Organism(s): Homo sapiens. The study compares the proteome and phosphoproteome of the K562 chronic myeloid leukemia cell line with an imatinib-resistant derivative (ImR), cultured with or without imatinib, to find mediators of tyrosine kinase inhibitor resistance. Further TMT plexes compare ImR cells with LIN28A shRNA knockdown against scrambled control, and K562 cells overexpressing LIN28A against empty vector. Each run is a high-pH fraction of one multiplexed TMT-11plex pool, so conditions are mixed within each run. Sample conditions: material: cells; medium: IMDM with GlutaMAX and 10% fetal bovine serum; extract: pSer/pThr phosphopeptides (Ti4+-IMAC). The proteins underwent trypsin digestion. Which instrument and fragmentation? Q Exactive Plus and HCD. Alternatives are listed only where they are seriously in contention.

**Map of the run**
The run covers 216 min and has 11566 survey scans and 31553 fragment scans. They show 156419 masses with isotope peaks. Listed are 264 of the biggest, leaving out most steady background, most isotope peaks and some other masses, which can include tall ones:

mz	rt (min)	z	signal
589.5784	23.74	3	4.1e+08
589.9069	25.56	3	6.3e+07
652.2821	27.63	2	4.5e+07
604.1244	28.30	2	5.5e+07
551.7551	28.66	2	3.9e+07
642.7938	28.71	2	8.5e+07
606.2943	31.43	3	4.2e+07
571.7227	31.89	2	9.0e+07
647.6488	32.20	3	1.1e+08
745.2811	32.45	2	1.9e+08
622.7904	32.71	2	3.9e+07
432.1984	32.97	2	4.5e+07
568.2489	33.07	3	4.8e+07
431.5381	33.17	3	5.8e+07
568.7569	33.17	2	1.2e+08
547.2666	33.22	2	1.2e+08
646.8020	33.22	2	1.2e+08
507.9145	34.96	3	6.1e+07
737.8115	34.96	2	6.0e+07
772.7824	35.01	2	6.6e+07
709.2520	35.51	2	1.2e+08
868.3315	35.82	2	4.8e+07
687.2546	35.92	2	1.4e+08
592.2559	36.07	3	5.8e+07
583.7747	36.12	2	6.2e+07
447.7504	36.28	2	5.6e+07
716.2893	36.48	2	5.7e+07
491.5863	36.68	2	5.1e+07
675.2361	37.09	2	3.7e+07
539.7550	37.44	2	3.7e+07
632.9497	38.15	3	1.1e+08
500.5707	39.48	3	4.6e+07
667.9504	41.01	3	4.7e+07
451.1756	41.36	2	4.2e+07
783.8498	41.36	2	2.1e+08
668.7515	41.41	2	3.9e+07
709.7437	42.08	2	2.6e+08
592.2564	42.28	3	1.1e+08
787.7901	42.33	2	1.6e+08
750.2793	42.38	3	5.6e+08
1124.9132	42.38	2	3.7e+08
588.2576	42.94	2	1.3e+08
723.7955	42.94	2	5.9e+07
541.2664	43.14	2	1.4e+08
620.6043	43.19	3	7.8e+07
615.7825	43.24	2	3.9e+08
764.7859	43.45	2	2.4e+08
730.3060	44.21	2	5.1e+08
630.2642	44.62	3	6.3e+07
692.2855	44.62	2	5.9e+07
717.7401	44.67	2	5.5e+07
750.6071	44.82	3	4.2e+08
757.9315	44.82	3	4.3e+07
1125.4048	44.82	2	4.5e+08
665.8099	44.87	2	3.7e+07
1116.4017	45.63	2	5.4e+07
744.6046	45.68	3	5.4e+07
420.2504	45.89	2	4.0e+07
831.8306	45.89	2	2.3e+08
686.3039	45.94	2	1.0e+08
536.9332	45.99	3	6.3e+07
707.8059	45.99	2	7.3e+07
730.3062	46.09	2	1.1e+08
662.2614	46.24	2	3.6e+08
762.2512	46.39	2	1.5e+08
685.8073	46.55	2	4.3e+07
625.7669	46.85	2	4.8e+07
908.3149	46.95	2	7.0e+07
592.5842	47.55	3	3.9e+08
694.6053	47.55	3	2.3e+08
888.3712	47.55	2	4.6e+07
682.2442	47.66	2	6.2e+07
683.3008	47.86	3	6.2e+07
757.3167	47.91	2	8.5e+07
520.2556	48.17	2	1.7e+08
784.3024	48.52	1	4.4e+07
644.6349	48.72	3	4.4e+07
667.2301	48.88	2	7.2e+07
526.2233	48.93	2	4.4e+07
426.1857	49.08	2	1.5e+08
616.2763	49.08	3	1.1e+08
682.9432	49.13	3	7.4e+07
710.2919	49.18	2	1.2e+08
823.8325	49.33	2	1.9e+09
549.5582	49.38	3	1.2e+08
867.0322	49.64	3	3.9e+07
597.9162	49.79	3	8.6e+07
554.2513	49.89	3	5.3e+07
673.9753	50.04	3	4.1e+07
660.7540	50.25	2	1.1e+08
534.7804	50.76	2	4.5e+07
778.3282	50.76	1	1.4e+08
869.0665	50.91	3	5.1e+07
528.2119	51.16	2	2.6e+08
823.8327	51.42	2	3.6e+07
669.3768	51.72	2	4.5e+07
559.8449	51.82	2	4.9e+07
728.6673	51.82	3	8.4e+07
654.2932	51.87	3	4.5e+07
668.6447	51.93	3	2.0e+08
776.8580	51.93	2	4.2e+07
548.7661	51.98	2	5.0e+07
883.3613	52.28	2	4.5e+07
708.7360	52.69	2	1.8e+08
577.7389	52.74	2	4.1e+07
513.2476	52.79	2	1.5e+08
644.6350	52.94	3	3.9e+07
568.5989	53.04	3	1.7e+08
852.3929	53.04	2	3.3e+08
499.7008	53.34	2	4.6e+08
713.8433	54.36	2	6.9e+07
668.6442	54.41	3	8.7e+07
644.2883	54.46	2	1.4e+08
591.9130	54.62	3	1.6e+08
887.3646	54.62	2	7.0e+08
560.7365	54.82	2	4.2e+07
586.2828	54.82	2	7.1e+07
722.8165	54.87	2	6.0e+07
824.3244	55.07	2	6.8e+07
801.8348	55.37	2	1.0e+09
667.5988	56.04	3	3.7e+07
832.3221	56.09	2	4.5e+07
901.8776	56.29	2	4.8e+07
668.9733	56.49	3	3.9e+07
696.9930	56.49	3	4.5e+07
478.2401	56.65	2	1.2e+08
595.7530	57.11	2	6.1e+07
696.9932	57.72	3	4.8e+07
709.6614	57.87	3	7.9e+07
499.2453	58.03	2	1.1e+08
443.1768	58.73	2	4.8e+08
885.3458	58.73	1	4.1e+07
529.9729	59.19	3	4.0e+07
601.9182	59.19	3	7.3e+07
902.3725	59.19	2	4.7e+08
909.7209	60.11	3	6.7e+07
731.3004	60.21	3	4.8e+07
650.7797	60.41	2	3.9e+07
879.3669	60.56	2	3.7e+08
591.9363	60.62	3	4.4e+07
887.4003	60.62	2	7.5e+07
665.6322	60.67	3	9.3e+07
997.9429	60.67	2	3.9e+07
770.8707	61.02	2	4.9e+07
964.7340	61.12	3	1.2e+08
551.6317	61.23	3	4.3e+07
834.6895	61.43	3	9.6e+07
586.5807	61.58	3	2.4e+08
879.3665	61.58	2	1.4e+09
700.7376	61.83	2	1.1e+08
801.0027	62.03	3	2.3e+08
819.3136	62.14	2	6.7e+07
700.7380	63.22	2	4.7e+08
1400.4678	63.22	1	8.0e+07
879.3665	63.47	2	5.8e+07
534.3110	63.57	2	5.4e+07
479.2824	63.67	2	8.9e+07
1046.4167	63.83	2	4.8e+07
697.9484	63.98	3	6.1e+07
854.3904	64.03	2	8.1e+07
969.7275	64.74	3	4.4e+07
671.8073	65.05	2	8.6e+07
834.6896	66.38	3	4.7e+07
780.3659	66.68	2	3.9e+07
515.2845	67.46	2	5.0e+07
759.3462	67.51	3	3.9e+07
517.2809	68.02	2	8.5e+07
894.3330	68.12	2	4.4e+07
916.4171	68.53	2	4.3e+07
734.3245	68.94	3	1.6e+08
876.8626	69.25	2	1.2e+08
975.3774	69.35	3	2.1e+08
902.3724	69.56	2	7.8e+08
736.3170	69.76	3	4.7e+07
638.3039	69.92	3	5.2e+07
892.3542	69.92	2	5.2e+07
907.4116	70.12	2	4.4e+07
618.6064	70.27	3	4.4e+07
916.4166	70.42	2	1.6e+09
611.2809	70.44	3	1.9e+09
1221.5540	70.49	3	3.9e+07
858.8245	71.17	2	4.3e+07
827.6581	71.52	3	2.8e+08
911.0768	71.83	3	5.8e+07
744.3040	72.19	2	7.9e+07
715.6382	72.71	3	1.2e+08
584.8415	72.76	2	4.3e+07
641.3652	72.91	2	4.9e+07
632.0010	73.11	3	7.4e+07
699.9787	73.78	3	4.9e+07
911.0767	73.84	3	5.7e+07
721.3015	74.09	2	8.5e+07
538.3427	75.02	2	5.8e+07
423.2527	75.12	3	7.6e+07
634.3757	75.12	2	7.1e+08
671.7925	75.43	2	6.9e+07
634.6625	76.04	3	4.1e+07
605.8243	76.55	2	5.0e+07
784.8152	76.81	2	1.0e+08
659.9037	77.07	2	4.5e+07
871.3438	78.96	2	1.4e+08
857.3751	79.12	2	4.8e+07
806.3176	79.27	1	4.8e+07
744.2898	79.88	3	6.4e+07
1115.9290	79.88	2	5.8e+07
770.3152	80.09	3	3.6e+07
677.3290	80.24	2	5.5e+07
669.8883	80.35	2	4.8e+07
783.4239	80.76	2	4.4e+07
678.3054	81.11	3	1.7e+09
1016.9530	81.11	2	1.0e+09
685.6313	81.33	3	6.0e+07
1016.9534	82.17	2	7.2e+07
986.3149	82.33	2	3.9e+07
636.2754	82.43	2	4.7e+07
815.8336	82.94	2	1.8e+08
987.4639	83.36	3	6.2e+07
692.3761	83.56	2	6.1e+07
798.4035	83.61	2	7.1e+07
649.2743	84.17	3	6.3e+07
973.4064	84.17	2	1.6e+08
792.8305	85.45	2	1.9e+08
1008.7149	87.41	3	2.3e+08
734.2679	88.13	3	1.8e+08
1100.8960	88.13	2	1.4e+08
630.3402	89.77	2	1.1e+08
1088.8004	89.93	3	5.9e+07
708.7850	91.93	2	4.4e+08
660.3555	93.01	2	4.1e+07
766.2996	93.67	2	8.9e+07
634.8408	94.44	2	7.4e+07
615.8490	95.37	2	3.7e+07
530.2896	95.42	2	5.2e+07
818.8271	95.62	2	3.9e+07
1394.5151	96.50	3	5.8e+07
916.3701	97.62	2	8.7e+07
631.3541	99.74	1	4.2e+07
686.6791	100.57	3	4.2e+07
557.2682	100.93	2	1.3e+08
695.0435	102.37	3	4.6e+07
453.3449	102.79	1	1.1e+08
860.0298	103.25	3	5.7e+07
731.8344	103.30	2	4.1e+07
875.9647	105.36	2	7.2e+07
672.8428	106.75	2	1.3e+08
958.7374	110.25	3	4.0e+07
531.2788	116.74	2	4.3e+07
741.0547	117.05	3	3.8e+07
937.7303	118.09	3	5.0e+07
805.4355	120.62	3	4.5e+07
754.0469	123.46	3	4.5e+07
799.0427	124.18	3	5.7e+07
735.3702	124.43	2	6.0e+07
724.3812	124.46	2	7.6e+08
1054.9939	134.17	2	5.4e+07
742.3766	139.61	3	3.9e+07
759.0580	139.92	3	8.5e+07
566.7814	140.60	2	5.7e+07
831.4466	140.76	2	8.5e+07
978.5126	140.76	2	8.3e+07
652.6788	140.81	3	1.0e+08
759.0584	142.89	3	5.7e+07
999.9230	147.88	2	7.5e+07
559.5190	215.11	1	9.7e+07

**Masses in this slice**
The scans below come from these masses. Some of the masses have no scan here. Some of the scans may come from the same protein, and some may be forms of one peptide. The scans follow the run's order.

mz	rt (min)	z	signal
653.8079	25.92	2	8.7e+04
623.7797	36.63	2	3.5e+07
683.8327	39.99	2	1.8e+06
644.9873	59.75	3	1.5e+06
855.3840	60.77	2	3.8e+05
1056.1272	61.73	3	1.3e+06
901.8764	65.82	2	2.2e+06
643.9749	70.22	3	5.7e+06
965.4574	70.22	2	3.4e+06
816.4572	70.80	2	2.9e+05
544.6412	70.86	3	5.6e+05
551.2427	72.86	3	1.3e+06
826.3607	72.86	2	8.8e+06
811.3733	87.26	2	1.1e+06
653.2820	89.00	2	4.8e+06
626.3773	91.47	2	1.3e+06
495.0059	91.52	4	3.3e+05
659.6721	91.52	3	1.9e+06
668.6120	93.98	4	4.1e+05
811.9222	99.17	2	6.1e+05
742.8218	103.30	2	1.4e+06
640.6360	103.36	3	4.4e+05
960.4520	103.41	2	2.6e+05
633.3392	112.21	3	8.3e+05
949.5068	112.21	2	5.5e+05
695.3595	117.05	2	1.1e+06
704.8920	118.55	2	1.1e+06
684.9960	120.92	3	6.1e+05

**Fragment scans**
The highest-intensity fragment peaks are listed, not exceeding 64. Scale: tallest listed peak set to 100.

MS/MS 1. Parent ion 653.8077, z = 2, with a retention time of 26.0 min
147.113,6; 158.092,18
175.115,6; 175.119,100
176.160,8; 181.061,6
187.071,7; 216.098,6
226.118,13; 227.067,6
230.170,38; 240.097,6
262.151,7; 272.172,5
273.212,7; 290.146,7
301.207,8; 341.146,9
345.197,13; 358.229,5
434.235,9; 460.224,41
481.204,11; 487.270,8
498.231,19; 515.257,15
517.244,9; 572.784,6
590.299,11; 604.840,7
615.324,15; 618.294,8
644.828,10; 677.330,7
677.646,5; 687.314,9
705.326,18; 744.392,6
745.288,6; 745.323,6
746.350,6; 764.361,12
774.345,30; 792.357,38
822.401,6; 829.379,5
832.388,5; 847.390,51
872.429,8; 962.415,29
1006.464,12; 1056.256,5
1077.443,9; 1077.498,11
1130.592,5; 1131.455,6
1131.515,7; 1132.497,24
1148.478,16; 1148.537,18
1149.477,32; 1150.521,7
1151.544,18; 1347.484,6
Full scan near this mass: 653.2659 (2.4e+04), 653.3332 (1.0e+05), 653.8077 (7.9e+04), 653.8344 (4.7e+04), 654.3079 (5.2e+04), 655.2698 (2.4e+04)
Putative peptide: (+229.16)-DDGTSSPQDR [99%]
From: Nuclear pore complex protein Nup93 (NUP93, Q8N1F7)
Peaks accounted for: 158.092 (y1-NH3); 175.119 (y1); 226.118 (PQ internal); 230.170 (intact tag); 290.146 (y2); 341.146 (PQD internal); 345.197 (b1); 460.224 (b2); 498.231 (y4-NH3); 515.257 (y4); 517.244 (b3); 590.299 (a4); 618.294 (b4); 677.330 (a5); 687.314 (b5-H2O); 705.326 (b5); 764.361 (a6); 774.345 (b6-H2O); 792.357 (b6); 829.379 (y8-H2O); 847.390 (y8); 962.415 (y9); 1132.497 (b9)

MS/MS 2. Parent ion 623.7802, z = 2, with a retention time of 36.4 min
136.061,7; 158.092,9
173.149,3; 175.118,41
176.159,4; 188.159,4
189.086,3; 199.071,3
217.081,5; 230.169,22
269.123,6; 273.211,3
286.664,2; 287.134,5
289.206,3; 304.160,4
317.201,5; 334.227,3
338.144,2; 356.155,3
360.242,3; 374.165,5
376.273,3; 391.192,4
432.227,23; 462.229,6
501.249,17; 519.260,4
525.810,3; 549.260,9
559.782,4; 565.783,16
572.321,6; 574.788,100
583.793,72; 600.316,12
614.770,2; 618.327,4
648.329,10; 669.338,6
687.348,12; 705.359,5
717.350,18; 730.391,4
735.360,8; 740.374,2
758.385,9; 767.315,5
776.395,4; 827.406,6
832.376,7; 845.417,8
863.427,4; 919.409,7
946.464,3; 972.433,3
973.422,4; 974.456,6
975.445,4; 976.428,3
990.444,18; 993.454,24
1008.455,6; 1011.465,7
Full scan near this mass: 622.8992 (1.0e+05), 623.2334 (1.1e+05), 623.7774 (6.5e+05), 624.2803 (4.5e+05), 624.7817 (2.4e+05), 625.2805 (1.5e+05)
Putative peptide: (+229.16)-SDS(+79.97)VSASER [95%]
From: 17S U2 SnRNP complex component HTATSF1 (HTATSF1, O43719)
Peaks accounted for: 158.092 (y1-NH3); 175.118 (y1); 189.086 (SE-CO internal); 199.071 (SE-H2O internal); 217.081 (SE internal); 230.169 (intact tag); 287.134 (y2-NH3); 289.206 (a1); 304.160 (y2); 317.201 (b1); 374.165 (y3-NH3); 391.192 (y3); 432.227 (b2); 462.229 (y4); 501.249 (b3-H3PO4); 549.260 (y5); 574.788 (prec-H3PO4 2+); 600.316 (b4-H3PO4); 614.770 (prec-H2O 2+); 648.329 (y6); 687.348 (b5-H3PO4); 717.350 (y7-H3PO4); 758.385 (b6-H3PO4); 767.315 (b5-H2O); 832.376 (y8-H3PO4); 845.417 (b7-H3PO4); 974.456 (b8-H3PO4)

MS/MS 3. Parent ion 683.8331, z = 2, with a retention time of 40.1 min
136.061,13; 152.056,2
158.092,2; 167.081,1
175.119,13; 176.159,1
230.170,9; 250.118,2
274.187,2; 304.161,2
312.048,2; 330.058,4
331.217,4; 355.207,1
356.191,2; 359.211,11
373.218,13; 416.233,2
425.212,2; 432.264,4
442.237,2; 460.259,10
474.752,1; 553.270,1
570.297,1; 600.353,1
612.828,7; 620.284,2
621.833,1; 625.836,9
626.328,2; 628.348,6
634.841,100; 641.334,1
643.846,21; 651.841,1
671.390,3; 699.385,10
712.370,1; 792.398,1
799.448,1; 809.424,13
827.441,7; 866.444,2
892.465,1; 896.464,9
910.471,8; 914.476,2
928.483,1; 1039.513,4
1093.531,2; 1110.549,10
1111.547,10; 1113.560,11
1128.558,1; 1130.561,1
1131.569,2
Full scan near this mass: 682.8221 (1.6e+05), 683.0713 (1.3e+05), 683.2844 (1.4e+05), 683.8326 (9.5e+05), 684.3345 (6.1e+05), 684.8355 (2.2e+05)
Putative peptide: (+229.16)-ETPAAQS(+79.97)PTR [98%]
From: Smoothelin (SMTN, P53814)
Peaks accounted for: 158.092 (y1-NH3); 175.119 (y1); 230.170 (intact tag); 331.217 (a1); 355.207 (y3-H2O); 356.191 (y3-NH3); 359.211 (b1); 373.218 (y3); 432.264 (a2); 442.237 (y4-H3PO4); 460.259 (b2); 570.297 (y5-H3PO4); 600.353 (a4); 628.348 (b4); 634.841 (prec-H3PO4 2+); 641.334 (y6-H3PO4); 671.390 (a5); 699.385 (b5); 712.370 (y7-H3PO4); 799.448 (a6); 827.441 (b6); 896.464 (b7-H3PO4); 910.471 (y9-H3PO4)

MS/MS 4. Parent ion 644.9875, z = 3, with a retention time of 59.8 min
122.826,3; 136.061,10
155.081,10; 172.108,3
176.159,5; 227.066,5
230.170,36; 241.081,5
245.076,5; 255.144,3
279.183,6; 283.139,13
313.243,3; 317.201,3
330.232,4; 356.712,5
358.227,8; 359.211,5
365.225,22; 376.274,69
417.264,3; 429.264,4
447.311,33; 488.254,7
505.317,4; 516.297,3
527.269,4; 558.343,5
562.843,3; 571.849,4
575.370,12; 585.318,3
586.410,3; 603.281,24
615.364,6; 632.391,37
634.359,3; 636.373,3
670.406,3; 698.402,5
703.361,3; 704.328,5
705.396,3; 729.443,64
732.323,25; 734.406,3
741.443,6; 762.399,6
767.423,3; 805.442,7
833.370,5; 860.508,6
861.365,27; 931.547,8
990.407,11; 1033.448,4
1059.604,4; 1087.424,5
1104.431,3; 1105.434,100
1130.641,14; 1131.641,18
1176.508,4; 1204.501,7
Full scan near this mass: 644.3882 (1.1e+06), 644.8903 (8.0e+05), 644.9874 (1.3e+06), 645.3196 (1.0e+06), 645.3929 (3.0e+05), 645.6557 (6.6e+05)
Putative peptide: (+229.16)-EEDEEEDVPGQAK(+229.16) [99%]
From: Calreticulin (CALR, P27797)
Peaks accounted for: 155.081 (PG internal); 227.066 (ED-H2O internal); 230.170 (intact tag); 245.076 (ED internal); 283.139 (PGQ internal); 356.712 (y5-NH3 2+); 359.211 (b1); 365.225 (y5 2+); 376.274 (y1); 447.311 (y2); 488.254 (b2); 558.343 (y3-NH3); 575.370 (y3); 603.281 (b3); 615.364 (y4-NH3); 632.391 (y4); 704.328 (a4); 729.443 (y5); 732.323 (b4); 833.370 (a5); 861.365 (b5); 990.407 (b6); 1087.424 (b7-H2O); 1105.434 (b7); 1176.508 (a8); 1204.501 (b8)

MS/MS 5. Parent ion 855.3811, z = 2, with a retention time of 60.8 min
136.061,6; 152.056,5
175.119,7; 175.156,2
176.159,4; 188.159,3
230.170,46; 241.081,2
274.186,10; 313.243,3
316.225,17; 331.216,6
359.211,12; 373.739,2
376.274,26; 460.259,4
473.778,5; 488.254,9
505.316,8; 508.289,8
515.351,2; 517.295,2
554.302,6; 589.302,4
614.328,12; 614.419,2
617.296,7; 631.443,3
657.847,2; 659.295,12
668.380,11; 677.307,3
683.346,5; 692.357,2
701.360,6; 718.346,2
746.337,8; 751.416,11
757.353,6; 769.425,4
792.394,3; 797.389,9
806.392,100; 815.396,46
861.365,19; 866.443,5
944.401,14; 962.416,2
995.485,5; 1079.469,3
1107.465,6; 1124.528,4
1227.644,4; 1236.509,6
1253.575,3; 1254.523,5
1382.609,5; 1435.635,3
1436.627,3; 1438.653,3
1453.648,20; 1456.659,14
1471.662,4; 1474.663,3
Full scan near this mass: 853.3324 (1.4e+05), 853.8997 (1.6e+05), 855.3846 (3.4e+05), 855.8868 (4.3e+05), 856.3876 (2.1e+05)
Putative peptide: (+229.16)-EEEEDT(+79.97)YEK(+229.16) [99%]
From: 17S U2 SnRNP complex component HTATSF1 (HTATSF1, O43719)
Peaks accounted for: 230.170 (intact tag); 331.216 (a1); 359.211 (b1); 376.274 (y1); 460.259 (a2); 488.254 (b2); 505.316 (y2); 589.302 (a3); 617.296 (b3); 668.380 (y3); 718.346 (a4); 746.337 (b4); 751.416 (y4-H3PO4); 806.392 (prec-H3PO4 2+); 861.365 (b5); 866.443 (y5-H3PO4); 944.401 (b6-H3PO4); 995.485 (y6-H3PO4); 1107.465 (b7-H3PO4); 1124.528 (y7-H3PO4); 1236.509 (b8-H3PO4); 1253.575 (y8-H3PO4)

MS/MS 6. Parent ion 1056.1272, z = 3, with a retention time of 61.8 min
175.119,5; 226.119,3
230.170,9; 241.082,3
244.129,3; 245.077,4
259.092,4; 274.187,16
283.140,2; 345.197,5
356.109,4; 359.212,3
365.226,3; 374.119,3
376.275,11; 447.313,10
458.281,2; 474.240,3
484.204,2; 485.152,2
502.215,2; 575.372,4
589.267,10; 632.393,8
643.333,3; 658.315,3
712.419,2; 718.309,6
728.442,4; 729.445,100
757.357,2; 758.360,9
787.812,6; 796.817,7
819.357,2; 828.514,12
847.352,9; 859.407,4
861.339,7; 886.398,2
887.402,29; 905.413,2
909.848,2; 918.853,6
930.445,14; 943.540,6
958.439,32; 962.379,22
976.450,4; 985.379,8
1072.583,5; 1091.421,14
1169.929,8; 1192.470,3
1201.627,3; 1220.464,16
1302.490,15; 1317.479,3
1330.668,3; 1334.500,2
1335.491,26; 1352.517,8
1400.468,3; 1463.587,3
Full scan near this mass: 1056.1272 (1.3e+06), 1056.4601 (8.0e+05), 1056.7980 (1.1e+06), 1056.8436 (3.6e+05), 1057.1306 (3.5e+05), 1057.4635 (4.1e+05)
Relative to scan 4, this peptide measures about 1233.42 Da heavier. Recurring here: that scan's y1, y2, y3, y4, y5 and y5 2+.
Putative peptide: DEDEEDEEDK(+229.16)EEDEEEDVPGQAK(+229.16) [95%]
From: Calreticulin (CALR, P27797)
Peaks accounted for: 230.170 (intact tag); 245.077 (b2); 283.140 (PGQ internal); 356.109 (EDE-H2O internal); 365.226 (y5 2+); 374.119 (EDE internal); 376.275 (y1); 447.313 (y2); 575.372 (y3); 632.393 (y4); 712.419 (y5-NH3); 729.445 (y5); 787.812 (b11-H2O 2+); 796.817 (b11 2+); 828.514 (y6); 861.339 (b12 2+); 909.848 (b13-H2O 2+); 918.853 (b13 2+); 943.540 (y7); 1072.583 (y8); 1169.929 (b17 2+); 1201.627 (y9); 1330.668 (y10); 1463.587 (b10)

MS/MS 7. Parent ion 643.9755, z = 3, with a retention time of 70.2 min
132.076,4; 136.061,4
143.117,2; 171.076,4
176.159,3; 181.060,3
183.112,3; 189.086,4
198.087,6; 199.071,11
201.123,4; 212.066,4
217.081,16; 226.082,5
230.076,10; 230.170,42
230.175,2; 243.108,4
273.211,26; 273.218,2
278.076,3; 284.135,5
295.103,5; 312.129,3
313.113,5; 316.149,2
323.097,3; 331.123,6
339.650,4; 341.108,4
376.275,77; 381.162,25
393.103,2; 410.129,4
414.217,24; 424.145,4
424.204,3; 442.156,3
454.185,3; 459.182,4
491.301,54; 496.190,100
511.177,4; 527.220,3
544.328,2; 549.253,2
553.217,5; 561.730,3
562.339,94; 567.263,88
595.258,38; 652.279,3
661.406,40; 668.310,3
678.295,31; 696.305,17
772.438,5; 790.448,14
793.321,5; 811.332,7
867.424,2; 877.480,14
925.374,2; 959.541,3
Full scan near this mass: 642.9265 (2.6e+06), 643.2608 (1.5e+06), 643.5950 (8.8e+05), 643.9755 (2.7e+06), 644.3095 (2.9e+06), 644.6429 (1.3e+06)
Putative peptide: (+229.16)-C(+47.98)DVTDNQSEVADK(+229.16) [90%]
From: Nuclear pore complex protein Nup93 (NUP93, Q8N1F7)
Peaks accounted for: 183.112 (VT-H2O internal); 189.086 (TD-CO internal); 199.071 (TD-H2O internal); 201.123 (VT internal); 217.081 (TD internal); 230.076 (DN internal); 230.170 (intact tag); 243.108 (NQ internal); 313.113 (TDN-H2O internal); 316.149 (DVT internal); 331.123 (TDN internal); 376.275 (y1); 381.162 (b1); 459.182 (TDNQ internal); 491.301 (y2); 496.190 (b2); 544.328 (y3-H2O); 562.339 (y3); 567.263 (a3); 595.258 (b3); 661.406 (y4); 668.310 (a4); 678.295 (b4-H2O); 696.305 (b4); 772.438 (y5-H2O); 790.448 (y5); 793.321 (b5-H2O); 811.332 (b5); 877.480 (y6); 925.374 (b6)

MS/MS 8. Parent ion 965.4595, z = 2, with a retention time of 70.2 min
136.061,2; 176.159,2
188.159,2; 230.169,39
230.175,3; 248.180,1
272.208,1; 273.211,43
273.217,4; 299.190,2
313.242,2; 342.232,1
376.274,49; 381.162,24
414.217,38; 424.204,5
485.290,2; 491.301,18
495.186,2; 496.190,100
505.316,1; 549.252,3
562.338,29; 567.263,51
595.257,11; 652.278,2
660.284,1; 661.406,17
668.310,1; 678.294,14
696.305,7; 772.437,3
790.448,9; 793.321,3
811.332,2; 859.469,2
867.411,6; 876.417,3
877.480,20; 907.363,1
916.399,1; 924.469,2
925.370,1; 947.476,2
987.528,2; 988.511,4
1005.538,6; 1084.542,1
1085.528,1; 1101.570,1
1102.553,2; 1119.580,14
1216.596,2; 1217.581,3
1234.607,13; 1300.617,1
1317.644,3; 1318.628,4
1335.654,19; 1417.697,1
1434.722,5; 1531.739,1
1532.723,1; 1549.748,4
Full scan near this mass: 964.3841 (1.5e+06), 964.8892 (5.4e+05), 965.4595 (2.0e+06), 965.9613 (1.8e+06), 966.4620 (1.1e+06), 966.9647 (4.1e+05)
The same neutral mass as scan 7, at another charge and at about the same time. The peaks in common include scan 7's b5, b6, y1, y2, y3, y4, y5 and y6.
Putative peptide: (+229.16)-C(+47.98)DVTDNQSEVADK(+229.16) [90%]
From: Nuclear pore complex protein Nup93 (NUP93, Q8N1F7)
Peaks accounted for: 230.169 (intact tag); 376.274 (y1); 381.162 (b1); 491.301 (y2); 496.190 (b2); 562.338 (y3); 567.263 (a3); 595.257 (b3); 661.406 (y4); 668.310 (a4); 678.294 (b4-H2O); 696.305 (b4); 772.437 (y5-H2O); 790.448 (y5); 793.321 (b5-H2O); 811.332 (b5); 859.469 (y6-H2O); 877.480 (y6); 907.363 (b6-H2O); 925.370 (b6); 987.528 (y7-H2O); 988.511 (y7-NH3); 1005.538 (y7); 1101.570 (y8-H2O); 1102.553 (y8-NH3); 1119.580 (y8); 1216.596 (y9-H2O); 1217.581 (y9-NH3); 1234.607 (y9); 1317.644 (y10-H2O); 1318.628 (y10-NH3); 1335.654 (y10); 1417.697 (y11-NH3); 1434.722 (y11); 1531.739 (y12-H2O); 1532.723 (y12-NH3); 1549.748 (y12)

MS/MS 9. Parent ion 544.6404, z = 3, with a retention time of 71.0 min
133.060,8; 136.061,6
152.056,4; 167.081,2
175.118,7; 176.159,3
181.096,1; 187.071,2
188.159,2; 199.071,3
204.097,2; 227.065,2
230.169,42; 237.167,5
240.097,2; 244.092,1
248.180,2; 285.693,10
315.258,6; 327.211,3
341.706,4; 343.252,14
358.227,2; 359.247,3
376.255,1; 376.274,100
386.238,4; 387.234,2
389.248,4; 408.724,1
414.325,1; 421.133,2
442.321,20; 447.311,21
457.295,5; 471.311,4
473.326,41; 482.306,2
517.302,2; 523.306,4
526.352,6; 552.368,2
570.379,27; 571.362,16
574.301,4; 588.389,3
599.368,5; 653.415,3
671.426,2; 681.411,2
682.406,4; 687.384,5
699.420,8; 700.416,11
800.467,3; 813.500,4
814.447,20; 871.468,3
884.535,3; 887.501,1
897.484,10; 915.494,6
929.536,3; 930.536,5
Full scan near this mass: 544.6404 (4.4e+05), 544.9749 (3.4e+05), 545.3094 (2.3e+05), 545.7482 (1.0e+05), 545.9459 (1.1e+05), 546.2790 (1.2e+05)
Putative peptide: (+229.16)-IVEQDTM(+15.99)PPK(+229.16) [99%]
From: ATP-dependent RNA helicase DDX3X (DDX3X, O00571) (or a close relative)
Peaks accounted for: 230.169 (intact tag); 237.167 (y2 2+); 244.092 (QD internal); 285.693 (y3 2+); 315.258 (a1); 343.252 (b1); 359.247 (y1-NH3); 376.274 (y1); 414.325 (a2); 442.321 (b2); 473.326 (y2); 523.306 (prec-CH4SO 3+); 552.368 (y3-H2O); 570.379 (y3); 571.362 (b3); 653.415 (y4-CH4SO); 671.426 (a4); 681.411 (b4-H2O); 699.420 (b4); 814.447 (b5); 887.501 (a6); 897.484 (b6-H2O); 915.494 (b6)

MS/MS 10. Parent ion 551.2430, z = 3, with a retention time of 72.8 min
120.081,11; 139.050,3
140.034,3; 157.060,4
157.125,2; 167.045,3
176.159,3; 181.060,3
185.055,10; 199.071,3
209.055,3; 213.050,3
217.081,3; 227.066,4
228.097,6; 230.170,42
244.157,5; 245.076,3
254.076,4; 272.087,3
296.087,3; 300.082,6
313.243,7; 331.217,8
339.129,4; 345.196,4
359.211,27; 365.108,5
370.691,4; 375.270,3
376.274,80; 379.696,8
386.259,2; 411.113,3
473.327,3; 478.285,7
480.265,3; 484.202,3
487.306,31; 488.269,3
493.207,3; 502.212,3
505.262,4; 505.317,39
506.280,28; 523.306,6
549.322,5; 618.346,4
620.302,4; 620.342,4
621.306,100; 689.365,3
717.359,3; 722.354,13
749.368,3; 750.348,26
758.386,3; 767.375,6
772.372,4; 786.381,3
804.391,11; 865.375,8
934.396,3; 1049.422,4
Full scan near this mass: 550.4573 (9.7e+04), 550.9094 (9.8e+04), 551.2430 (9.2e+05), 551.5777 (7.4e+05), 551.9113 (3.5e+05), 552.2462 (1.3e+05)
Putative peptide: (+229.16)-EFDEDS(+79.97)DEK(+229.16) [99%]
From: 17S U2 SnRNP complex component HTATSF1 (HTATSF1, O43719)
Peaks accounted for: 120.081 (immonium F); 217.081 (DE-CO internal); 227.066 (DE-H2O internal); 230.170 (intact tag); 244.157 (y2-H2O 2+); 245.076 (DE internal); 331.217 (a1); 359.211 (b1); 376.274 (y1); 478.285 (a2); 487.306 (y2-H2O); 488.269 (b2-H2O); 505.317 (y2); 506.280 (b2); 620.342 (y3); 621.306 (b3); 689.365 (y4-H3PO4); 722.354 (a4); 750.348 (b4); 804.391 (y5-H3PO4); 865.375 (b5); 934.396 (b6-H3PO4); 1049.422 (b7-H3PO4)

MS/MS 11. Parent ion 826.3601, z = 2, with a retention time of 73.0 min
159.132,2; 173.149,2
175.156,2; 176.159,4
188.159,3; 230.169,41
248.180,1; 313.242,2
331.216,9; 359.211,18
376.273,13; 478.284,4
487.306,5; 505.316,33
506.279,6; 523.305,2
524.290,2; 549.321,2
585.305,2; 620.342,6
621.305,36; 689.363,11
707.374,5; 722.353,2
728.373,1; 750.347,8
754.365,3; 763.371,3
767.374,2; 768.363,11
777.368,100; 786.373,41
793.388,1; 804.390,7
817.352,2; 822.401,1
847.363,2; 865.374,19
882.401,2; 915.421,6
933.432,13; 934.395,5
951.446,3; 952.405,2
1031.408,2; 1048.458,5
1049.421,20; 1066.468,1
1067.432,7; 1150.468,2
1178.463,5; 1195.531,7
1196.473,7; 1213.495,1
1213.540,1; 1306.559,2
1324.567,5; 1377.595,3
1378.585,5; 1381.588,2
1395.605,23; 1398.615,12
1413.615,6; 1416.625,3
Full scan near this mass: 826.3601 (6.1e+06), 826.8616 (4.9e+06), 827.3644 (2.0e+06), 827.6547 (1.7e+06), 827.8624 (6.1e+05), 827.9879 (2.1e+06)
Same neutral mass as scan 10, at another charge and at about the same time. Recurring here: that scan's b1, b2, b3, b4, b5, y1, y2 and y3.
Putative peptide: (+229.16)-EFDEDS(+79.97)DEK(+229.16) [99%]
From: 17S U2 SnRNP complex component HTATSF1 (HTATSF1, O43719)
Peaks accounted for: 230.169 (intact tag); 331.216 (a1); 359.211 (b1); 376.273 (y1); 478.284 (a2); 487.306 (y2-H2O); 505.316 (y2); 506.279 (b2); 620.342 (y3); 621.305 (b3); 689.363 (y4-H3PO4); 722.353 (a4); 750.347 (b4); 777.368 (prec-H3PO4 2+); 804.390 (y5-H3PO4); 817.352 (prec-H2O 2+); 847.363 (b5-H2O); 865.374 (b5); 933.432 (y6-H3PO4); 934.395 (b6-H3PO4); 1031.408 (y6); 1048.458 (y7-H3PO4); 1049.421 (b7-H3PO4); 1178.463 (b8-H3PO4); 1195.531 (y8-H3PO4)

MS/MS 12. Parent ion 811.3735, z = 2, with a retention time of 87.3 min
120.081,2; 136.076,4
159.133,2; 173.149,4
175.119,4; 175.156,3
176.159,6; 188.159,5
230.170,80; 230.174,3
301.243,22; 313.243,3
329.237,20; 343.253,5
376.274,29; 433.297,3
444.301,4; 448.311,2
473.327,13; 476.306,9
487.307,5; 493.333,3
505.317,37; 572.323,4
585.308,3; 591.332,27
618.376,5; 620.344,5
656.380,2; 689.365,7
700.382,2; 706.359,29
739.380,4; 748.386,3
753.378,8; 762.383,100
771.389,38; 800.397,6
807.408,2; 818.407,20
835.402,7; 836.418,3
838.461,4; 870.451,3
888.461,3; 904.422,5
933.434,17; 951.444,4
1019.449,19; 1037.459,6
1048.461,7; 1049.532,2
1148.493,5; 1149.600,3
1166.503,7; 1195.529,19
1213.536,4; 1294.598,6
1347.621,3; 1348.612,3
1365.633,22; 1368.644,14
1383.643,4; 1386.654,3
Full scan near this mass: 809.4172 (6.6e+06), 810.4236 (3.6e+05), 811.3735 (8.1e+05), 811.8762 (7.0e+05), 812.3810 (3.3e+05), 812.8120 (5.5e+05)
Putative peptide: (+229.16)-VFDDES(+79.97)DEK(+229.16) [99%]
From: 17S U2 SnRNP complex component HTATSF1 (HTATSF1, O43719)
Peaks accounted for: 120.081 (immonium F); 230.170 (intact tag); 301.243 (a1); 329.237 (b1); 376.274 (y1); 448.311 (a2); 476.306 (b2); 487.307 (y2-H2O); 505.317 (y2); 591.332 (b3); 620.344 (y3); 689.365 (y4-H3PO4); 706.359 (b4); 762.383 (prec-H3PO4 2+); 807.408 (a5); 818.407 (y5-H3PO4); 835.402 (b5); 904.422 (b6-H3PO4); 933.434 (y6-H3PO4); 1019.449 (b7-H3PO4); 1048.461 (y7-H3PO4); 1148.493 (b8-H3PO4); 1195.529 (y8-H3PO4)
Likely interfering peptide: (+229.16)-IGGDAGTSLNSNDYGYGGQK(+229.16) (3+), giving 572.323 (b4); 618.376 (y4); 700.382 (b6); 838.461 (y6); 888.461 (b8)

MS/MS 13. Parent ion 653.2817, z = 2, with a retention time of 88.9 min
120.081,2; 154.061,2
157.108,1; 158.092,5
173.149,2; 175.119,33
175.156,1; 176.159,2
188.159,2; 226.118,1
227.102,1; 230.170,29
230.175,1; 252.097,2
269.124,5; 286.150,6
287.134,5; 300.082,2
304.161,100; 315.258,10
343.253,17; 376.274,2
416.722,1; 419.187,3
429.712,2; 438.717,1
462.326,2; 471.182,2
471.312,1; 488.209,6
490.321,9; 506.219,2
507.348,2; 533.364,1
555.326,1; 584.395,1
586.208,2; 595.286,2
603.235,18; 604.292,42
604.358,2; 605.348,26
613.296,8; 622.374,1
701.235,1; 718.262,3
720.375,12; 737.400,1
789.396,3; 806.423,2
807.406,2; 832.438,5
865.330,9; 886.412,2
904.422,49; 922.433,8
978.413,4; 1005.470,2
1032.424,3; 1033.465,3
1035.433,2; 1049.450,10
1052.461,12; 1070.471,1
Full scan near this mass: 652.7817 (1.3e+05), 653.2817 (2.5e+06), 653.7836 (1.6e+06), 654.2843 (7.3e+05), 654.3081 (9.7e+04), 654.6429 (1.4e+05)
Putative peptide: (+229.16)-LFDDS(+79.97)DER [99%]
From: 17S U2 SnRNP complex component HTATSF1 (HTATSF1, O43719)
Peaks accounted for: 120.081 (immonium F); 157.108 (y1-H2O); 158.092 (y1-NH3); 175.119 (y1); 230.170 (intact tag); 286.150 (y2-H2O); 287.134 (y2-NH3); 304.161 (y2); 315.258 (a1); 343.253 (b1); 419.187 (y3); 462.326 (a2); 488.209 (y4-H3PO4); 490.321 (b2); 603.235 (y5-H3PO4); 604.292 (prec-H3PO4 2+); 605.348 (b3); 718.262 (y6-H3PO4); 720.375 (b4); 789.396 (b5-H3PO4); 865.330 (y7-H3PO4); 904.422 (b6-H3PO4); 1033.465 (b7-H3PO4)

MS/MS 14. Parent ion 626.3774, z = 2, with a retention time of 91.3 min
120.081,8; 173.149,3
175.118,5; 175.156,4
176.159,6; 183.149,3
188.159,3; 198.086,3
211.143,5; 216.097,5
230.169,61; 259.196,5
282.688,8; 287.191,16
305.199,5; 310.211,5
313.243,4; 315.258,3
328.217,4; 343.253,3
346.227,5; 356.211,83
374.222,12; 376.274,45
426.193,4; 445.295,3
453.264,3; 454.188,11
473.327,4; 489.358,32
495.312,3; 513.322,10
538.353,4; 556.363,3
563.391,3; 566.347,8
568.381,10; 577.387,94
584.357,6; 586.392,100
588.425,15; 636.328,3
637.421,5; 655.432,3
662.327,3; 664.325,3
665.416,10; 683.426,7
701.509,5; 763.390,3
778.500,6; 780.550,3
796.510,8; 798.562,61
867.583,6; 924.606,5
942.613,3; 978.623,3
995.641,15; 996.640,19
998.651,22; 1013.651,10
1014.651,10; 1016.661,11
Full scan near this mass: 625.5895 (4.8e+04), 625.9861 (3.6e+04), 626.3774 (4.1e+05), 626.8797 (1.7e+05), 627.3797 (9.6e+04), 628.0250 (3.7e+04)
Putative peptide: (+229.16)-GS(+79.97)PLVLK(+229.16) [99%]
From: Ankyrin repeat domain-containing protein 11 (ANKRD11, Q6UB99)
Peaks accounted for: 183.149 (PL-CO internal); 211.143 (PL internal); 230.169 (intact tag); 259.196 (a1); 287.191 (b1); 310.211 (PLV internal); 356.211 (b2-H3PO4); 376.274 (y1); 426.193 (a2); 453.264 (b3-H3PO4); 454.188 (b2); 489.358 (y2); 566.347 (b4-H3PO4); 577.387 (prec-H3PO4 2+); 588.425 (y3); 636.328 (a4); 664.325 (b4); 665.416 (b5-H3PO4); 701.509 (y4); 763.390 (b5); 778.500 (b6-H3PO4); 798.562 (y5); 867.583 (y6-H3PO4)

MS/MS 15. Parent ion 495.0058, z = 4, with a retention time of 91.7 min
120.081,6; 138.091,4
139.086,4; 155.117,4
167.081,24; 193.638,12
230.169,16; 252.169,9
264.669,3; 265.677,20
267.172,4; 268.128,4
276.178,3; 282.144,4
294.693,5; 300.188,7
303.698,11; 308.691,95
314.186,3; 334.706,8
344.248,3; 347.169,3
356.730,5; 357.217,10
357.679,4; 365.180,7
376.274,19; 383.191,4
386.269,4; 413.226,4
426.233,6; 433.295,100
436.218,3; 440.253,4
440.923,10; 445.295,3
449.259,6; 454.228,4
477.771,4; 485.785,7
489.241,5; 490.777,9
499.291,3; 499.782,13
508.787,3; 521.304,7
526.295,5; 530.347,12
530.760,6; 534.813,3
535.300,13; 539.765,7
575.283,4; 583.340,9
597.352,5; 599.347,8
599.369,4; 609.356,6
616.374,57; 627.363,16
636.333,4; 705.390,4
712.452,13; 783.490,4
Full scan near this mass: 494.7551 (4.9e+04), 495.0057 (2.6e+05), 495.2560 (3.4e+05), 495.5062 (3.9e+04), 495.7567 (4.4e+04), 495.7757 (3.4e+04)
Putative peptide: (+229.16)-RFT(+79.97)PPSTALS(+79.97)PGK(+229.16) [99%]
From: Runt-related transcription factor 1 (RUNX1, Q01196)
Peaks accounted for: 120.081 (immonium F); 193.638 (b1 2+); 230.169 (intact tag); 265.677 (y3 2+); 267.172 (b2 2+); 282.144 (PPS internal); 300.188 (y4-H3PO4 2+); 308.691 (b3-H3PO4 2+); 356.730 (y5-H3PO4 2+); 357.217 (b4-H3PO4 2+); 357.679 (b3 2+); 376.274 (y1); 383.191 (PPST internal); 386.269 (b1); 433.295 (y2); 449.259 (b6-H3PO4 2+); 454.228 (PPSTA internal); 489.241 (b6-H2O 2+); 499.782 (b7-H3PO4 2+); 530.347 (y3); 534.813 (y9-H3PO4 2+); 535.300 (b8-H3PO4 2+); 539.765 (b7-H2O 2+); 575.283 (b8-H2O 2+); 583.340 (y10-H3PO4 2+); 599.369 (y4-H3PO4); 616.374 (b3-H3PO4); 712.452 (y5-H3PO4); 783.490 (y6-H3PO4)

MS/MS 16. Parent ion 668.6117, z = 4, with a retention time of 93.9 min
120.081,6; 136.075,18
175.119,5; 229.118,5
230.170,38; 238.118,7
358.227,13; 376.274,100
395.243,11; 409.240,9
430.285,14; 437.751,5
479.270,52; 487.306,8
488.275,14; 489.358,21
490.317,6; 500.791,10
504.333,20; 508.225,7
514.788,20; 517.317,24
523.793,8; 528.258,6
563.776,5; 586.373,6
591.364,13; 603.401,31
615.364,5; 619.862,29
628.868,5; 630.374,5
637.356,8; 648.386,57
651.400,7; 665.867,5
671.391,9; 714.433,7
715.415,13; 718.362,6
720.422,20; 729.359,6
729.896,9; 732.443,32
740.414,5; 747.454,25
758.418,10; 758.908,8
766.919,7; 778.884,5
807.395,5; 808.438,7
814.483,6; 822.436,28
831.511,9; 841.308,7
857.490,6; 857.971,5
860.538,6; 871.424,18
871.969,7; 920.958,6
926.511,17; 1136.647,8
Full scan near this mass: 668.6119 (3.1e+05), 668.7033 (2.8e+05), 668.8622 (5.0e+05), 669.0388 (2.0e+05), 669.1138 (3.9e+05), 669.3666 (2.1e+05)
Putative peptide: (+229.16)-TVSPGSVS(+79.97)PIHGQGQVVENLK(+229.16) [98%]
From: Intersectin-2 (ITSN2, Q9NZM3)
Peaks accounted for: 229.118 (VE internal); 230.170 (intact tag); 376.274 (y1); 430.285 (b2); 489.358 (y2); 517.317 (b3); 586.373 (y3-NH3); 603.401 (y3); 637.356 (b11-H3PO4 2+); 665.867 (b12-H3PO4 2+); 671.391 (b5); 714.433 (y4-H2O); 715.415 (y4-NH3); 729.896 (b13-H3PO4 2+); 732.443 (y4); 740.414 (b6-H2O); 758.418 (b6); 778.884 (b13 2+); 807.395 (b14 2+); 814.483 (y5-NH3); 822.436 (b15-H3PO4 2+); 831.511 (y5); 857.490 (b7); 871.424 (b15 2+); 871.969 (b16-H3PO4 2+); 920.958 (b16 2+); 926.511 (b8-H3PO4); 1136.647 (b10-H3PO4)

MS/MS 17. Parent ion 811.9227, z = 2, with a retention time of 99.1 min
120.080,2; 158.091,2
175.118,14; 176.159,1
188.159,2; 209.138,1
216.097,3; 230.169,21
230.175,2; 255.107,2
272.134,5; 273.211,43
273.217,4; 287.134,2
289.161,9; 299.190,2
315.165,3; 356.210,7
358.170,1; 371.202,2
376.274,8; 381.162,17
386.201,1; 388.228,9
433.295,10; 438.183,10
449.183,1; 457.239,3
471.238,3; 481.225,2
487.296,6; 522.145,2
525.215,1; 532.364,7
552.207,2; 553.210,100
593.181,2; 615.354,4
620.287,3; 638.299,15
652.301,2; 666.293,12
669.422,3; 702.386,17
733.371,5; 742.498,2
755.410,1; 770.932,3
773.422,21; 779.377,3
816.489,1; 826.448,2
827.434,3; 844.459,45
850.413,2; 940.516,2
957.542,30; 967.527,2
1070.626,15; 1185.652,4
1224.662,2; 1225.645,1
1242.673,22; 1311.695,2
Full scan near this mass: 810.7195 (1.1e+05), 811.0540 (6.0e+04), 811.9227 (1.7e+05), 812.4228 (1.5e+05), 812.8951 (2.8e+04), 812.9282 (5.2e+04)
Putative peptide: (+229.16)-C(+47.98)GDLLAASQVVNR [90%]
From: Nuclear pore complex protein Nup93 (NUP93, Q8N1F7)
Peaks accounted for: 158.091 (y1-NH3); 175.118 (y1); 216.097 (SQ internal); 230.169 (intact tag); 272.134 (y2-NH3); 287.134 (ASQ internal); 289.161 (y2); 315.165 (SQV internal); 358.170 (AASQ internal); 371.202 (y3-NH3); 381.162 (b1); 386.201 (ASQV internal); 388.228 (y3); 438.183 (b2); 487.296 (y4); 525.215 (a3); 553.210 (b3); 615.354 (y5); 638.299 (a4); 666.293 (b4); 702.386 (y6); 755.410 (y7-H2O); 773.422 (y7); 779.377 (b5); 826.448 (y8-H2O); 827.434 (y8-NH3); 844.459 (y8); 850.413 (b6); 940.516 (y9-NH3); 957.542 (y9); 1070.626 (y10); 1185.652 (y11); 1224.662 (y12-H2O); 1225.645 (y12-NH3); 1242.673 (y12)

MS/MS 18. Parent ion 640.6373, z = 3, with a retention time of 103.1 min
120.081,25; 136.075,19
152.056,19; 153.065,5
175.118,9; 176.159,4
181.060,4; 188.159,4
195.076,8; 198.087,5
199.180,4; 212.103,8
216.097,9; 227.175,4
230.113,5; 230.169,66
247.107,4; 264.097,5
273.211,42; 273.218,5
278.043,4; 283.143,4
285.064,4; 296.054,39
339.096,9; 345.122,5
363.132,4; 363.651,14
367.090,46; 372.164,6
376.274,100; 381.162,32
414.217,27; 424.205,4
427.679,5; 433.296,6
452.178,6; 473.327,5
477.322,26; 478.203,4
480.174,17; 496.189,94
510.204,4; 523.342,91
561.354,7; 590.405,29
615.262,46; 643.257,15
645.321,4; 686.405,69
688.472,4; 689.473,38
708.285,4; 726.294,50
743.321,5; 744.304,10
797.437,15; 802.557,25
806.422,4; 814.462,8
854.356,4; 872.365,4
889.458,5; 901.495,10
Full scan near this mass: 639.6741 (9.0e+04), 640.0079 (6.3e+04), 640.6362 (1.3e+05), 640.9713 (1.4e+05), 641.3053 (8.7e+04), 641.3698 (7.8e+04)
Putative peptide: (+229.16)-C(+47.98)DFTQM(+15.99)SQYFK(+229.16) [90%]
From: DNA topoisomerase 1 (TOP1, P11387)
Peaks accounted for: 120.081 (immonium F); 136.075 (immonium Y); 198.087 (SQ-H2O internal); 212.103 (TQ-H2O internal); 216.097 (SQ internal); 230.113 (TQ internal); 230.169 (intact tag); 345.122 (QM(+15.99)S-H2O internal); 363.132 (QM(+15.99)S internal); 376.274 (y1); 381.162 (b1); 496.189 (b2); 523.342 (y2); 615.262 (a3); 643.257 (b3); 686.405 (y3); 726.294 (b4-H2O); 744.304 (b4); 797.437 (y4-NH3); 814.462 (y4); 854.356 (b5-H2O); 872.365 (b5); 901.495 (y5)

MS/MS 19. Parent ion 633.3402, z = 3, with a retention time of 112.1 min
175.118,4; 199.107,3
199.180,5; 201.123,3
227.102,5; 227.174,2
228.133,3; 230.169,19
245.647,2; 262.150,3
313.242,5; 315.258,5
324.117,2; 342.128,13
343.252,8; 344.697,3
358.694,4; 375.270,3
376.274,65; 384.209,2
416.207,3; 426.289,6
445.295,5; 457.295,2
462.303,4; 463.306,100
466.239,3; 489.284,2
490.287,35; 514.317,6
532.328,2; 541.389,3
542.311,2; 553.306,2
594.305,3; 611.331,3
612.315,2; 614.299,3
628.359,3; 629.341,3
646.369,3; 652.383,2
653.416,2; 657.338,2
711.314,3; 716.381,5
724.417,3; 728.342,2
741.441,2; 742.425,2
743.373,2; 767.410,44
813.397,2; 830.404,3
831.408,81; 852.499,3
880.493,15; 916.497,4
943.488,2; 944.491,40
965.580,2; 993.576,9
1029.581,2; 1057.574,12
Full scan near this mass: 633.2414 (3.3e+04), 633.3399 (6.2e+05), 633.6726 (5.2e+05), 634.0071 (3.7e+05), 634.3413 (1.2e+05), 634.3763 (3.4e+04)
Putative peptide: (+229.16)-IM(+15.99)PEDIIINC(+47.98)SK(+229.16) [90%]
From: DNA topoisomerase 1 (TOP1, P11387)
Peaks accounted for: 199.107 (PE-CO internal); 199.180 (II-CO internal); 227.102 (PE internal); 227.174 (II internal); 228.133 (IN internal); 230.169 (intact tag); 315.258 (a1); 324.117 (PED-H2O internal); 342.128 (PED internal); 343.252 (b1); 376.274 (y1); 426.289 (b2-CH4SO); 445.295 (y2-H2O); 463.306 (y2); 490.287 (b2); 614.299 (y3); 652.383 (b4-CH4SO); 711.314 (y4-NH3); 716.381 (b4); 728.342 (y4); 767.410 (b5-CH4SO); 813.397 (b5-H2O); 831.408 (b5); 880.493 (b6-CH4SO); 916.497 (a6); 944.491 (b6); 993.576 (b7-CH4SO); 1029.581 (a7); 1057.574 (b7)

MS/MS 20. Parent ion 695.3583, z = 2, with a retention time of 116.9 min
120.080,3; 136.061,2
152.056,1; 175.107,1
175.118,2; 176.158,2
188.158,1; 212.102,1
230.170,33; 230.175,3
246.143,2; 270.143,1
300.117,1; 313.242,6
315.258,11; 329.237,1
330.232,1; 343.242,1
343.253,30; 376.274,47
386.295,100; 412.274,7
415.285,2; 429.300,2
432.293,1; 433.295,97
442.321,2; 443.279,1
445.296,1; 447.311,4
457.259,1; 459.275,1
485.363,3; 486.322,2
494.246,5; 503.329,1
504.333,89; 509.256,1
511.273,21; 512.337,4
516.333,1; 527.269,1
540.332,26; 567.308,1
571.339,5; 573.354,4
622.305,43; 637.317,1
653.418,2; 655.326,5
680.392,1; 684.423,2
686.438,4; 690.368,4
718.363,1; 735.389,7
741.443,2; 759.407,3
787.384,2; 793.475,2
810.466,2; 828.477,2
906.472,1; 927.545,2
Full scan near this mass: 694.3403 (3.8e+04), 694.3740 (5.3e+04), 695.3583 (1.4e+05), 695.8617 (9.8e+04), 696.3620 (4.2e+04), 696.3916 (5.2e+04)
Putative peptide: no confident match

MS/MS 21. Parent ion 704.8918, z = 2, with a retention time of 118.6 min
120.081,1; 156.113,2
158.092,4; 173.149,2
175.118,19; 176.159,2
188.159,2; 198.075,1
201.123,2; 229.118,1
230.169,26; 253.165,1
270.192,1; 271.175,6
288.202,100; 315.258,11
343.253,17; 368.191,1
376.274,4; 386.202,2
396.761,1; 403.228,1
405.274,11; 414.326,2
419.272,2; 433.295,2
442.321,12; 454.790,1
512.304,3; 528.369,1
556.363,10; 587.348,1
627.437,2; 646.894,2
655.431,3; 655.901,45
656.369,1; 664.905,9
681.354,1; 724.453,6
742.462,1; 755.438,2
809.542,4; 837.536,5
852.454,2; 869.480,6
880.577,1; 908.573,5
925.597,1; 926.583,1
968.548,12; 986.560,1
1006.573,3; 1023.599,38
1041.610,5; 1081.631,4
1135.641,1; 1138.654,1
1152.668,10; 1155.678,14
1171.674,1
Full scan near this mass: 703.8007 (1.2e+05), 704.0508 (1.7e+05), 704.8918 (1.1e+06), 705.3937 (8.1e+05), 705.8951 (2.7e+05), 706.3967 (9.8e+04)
Putative peptide: (+229.16)-IVNVS(+79.97)LADLR [99%]
From: Pleckstrin homology domain-containing family A member 5 (PLEKHA5, Q9HAU0)
Peaks accounted for: 158.092 (y1-NH3); 175.118 (y1); 201.123 (DL-CO internal); 229.118 (DL internal); 230.169 (intact tag); 270.192 (y2-H2O); 271.175 (y2-NH3); 288.202 (y2); 315.258 (a1); 343.253 (b1); 386.202 (y3-NH3); 403.228 (y3); 414.326 (a2); 442.321 (b2); 528.369 (a3); 556.363 (b3); 587.348 (y5); 627.437 (a4); 655.431 (b4); 655.901 (prec-H3PO4 2+); 656.369 (y6-H3PO4); 724.453 (b5-H3PO4); 755.438 (y7-H3PO4); 837.536 (b6-H3PO4); 869.480 (y8-H3PO4); 908.573 (b7-H3PO4); 968.548 (y9-H3PO4); 1023.599 (b8-H3PO4)

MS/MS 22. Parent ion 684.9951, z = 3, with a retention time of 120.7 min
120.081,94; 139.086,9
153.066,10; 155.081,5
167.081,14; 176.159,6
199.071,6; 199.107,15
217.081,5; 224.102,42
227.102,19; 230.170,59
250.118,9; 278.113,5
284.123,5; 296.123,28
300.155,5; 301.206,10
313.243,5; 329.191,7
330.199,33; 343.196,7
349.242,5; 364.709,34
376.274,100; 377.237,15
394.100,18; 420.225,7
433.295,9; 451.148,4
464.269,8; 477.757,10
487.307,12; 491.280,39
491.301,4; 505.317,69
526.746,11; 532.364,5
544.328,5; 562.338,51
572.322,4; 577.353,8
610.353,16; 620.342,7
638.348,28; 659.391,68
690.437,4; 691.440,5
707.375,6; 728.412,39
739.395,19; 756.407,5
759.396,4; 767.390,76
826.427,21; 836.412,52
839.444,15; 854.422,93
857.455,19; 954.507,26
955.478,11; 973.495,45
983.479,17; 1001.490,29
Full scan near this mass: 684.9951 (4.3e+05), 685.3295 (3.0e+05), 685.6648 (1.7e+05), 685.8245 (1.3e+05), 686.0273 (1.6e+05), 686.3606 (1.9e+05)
Putative peptide: (+229.16)-FNFESFPES(+79.97)PGEK(+229.16) [99%]
From: Trafficking protein particle complex subunit 9 (TRAPPC9, Q96Q05)
Peaks accounted for: 120.081 (immonium F); 155.081 (PG internal); 199.071 (ES-H2O internal); 199.107 (PE-CO internal); 217.081 (ES internal); 227.102 (PE internal); 230.170 (intact tag); 284.123 (PGE internal); 330.199 (y4 2+); 349.242 (a1); 364.709 (y5-H3PO4 2+); 376.274 (y1); 377.237 (b1); 394.100 (PES(+79.97) internal); 477.757 (y7-H3PO4 2+); 487.307 (y2-H2O); 491.280 (b2); 505.317 (y2); 526.746 (y7 2+); 544.328 (y3-H2O); 562.338 (y3); 610.353 (a3); 620.342 (b3-H2O); 638.348 (b3); 659.391 (y4); 728.412 (y5-H3PO4); 739.395 (a4); 767.390 (b4); 826.427 (a5); 836.412 (b5-H2O); 854.422 (b5); 857.455 (y6-H3PO4); 954.507 (y7-H3PO4); 973.495 (a6); 983.479 (b6-H2O); 1001.490 (b6)

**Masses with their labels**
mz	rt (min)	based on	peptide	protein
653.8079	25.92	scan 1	(+229.16)-DDGTSSPQDR	NUP93
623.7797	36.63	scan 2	(+229.16)-SDS(+79.97)VSASER	HTATSF1
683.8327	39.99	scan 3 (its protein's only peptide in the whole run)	(+229.16)-ETPAAQS(+79.97)PTR	SMTN (rests on one peptide)
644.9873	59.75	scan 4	(+229.16)-EEDEEEDVPGQAK(+229.16)	CALR
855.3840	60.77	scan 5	(+229.16)-EEEEDT(+79.97)YEK(+229.16)	HTATSF1
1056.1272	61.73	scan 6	DEDEEDEEDK(+229.16)EEDEEEDVPGQAK(+229.16)	CALR
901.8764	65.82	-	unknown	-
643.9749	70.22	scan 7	(+229.16)-C(+47.98)DVTDNQSEVADK(+229.16)	NUP93
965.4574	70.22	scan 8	(+229.16)-C(+47.98)DVTDNQSEVADK(+229.16)	NUP93
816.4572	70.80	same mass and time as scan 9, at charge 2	(+229.16)-IVEQDTM(+15.99)PPK(+229.16)	DDX3X (or a close relative)
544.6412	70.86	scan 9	(+229.16)-IVEQDTM(+15.99)PPK(+229.16)	DDX3X (or a close relative)
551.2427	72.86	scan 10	(+229.16)-EFDEDS(+79.97)DEK(+229.16)	HTATSF1
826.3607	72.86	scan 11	(+229.16)-EFDEDS(+79.97)DEK(+229.16)	HTATSF1
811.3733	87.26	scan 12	(+229.16)-VFDDES(+79.97)DEK(+229.16)	HTATSF1
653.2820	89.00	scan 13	(+229.16)-LFDDS(+79.97)DER	HTATSF1
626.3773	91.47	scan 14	(+229.16)-GS(+79.97)PLVLK(+229.16)	ANKRD11
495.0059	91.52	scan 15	(+229.16)-RFT(+79.97)PPSTALS(+79.97)PGK(+229.16)	RUNX1
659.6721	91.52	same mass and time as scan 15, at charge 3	(+229.16)-RFT(+79.97)PPSTALS(+79.97)PGK(+229.16)	RUNX1
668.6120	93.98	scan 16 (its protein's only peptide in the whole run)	(+229.16)-TVSPGSVS(+79.97)PIHGQGQVVENLK(+229.16)	ITSN2 (rests on one peptide)
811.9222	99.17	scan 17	(+229.16)-C(+47.98)GDLLAASQVVNR	NUP93
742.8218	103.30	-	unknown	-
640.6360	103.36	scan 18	(+229.16)-C(+47.98)DFTQM(+15.99)SQYFK(+229.16)	TOP1
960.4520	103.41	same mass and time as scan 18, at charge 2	(+229.16)-C(+47.98)DFTQM(+15.99)SQYFK(+229.16)	TOP1
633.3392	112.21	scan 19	(+229.16)-IM(+15.99)PEDIIINC(+47.98)SK(+229.16)	TOP1
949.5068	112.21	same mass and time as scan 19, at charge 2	(+229.16)-IM(+15.99)PEDIIINC(+47.98)SK(+229.16)	TOP1
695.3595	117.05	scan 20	unknown	-
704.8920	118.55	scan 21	(+229.16)-IVNVS(+79.97)LADLR	PLEKHA5
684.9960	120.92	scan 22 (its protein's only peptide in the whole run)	(+229.16)-FNFESFPES(+79.97)PGEK(+229.16)	TRAPPC9 (rests on one peptide)

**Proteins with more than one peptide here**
- Scans 1, 7, 8 and 17: 3 peptides of Nuclear pore complex protein Nup93 (NUP93, Q8N1F7). These scans cover residues 328-340, 397-409 and 425-434 of its 819 residues.
- Scans 2, 5, 10, 11, 12 and 13: 5 peptides of 17S U2 SnRNP complex component HTATSF1 (HTATSF1, O43719). These scans cover residues 385-393, 619-645 and 717-724 of its 755 residues.
- Scans 4 and 6: 2 peptides of Calreticulin (CALR, P27797). These scans cover residues 392-414 of its 417 residues.
- Scans 18 and 19: 2 peptides of DNA topoisomerase 1 (TOP1, P11387). These scans cover residues 300-310 and 377-388 of its 765 residues.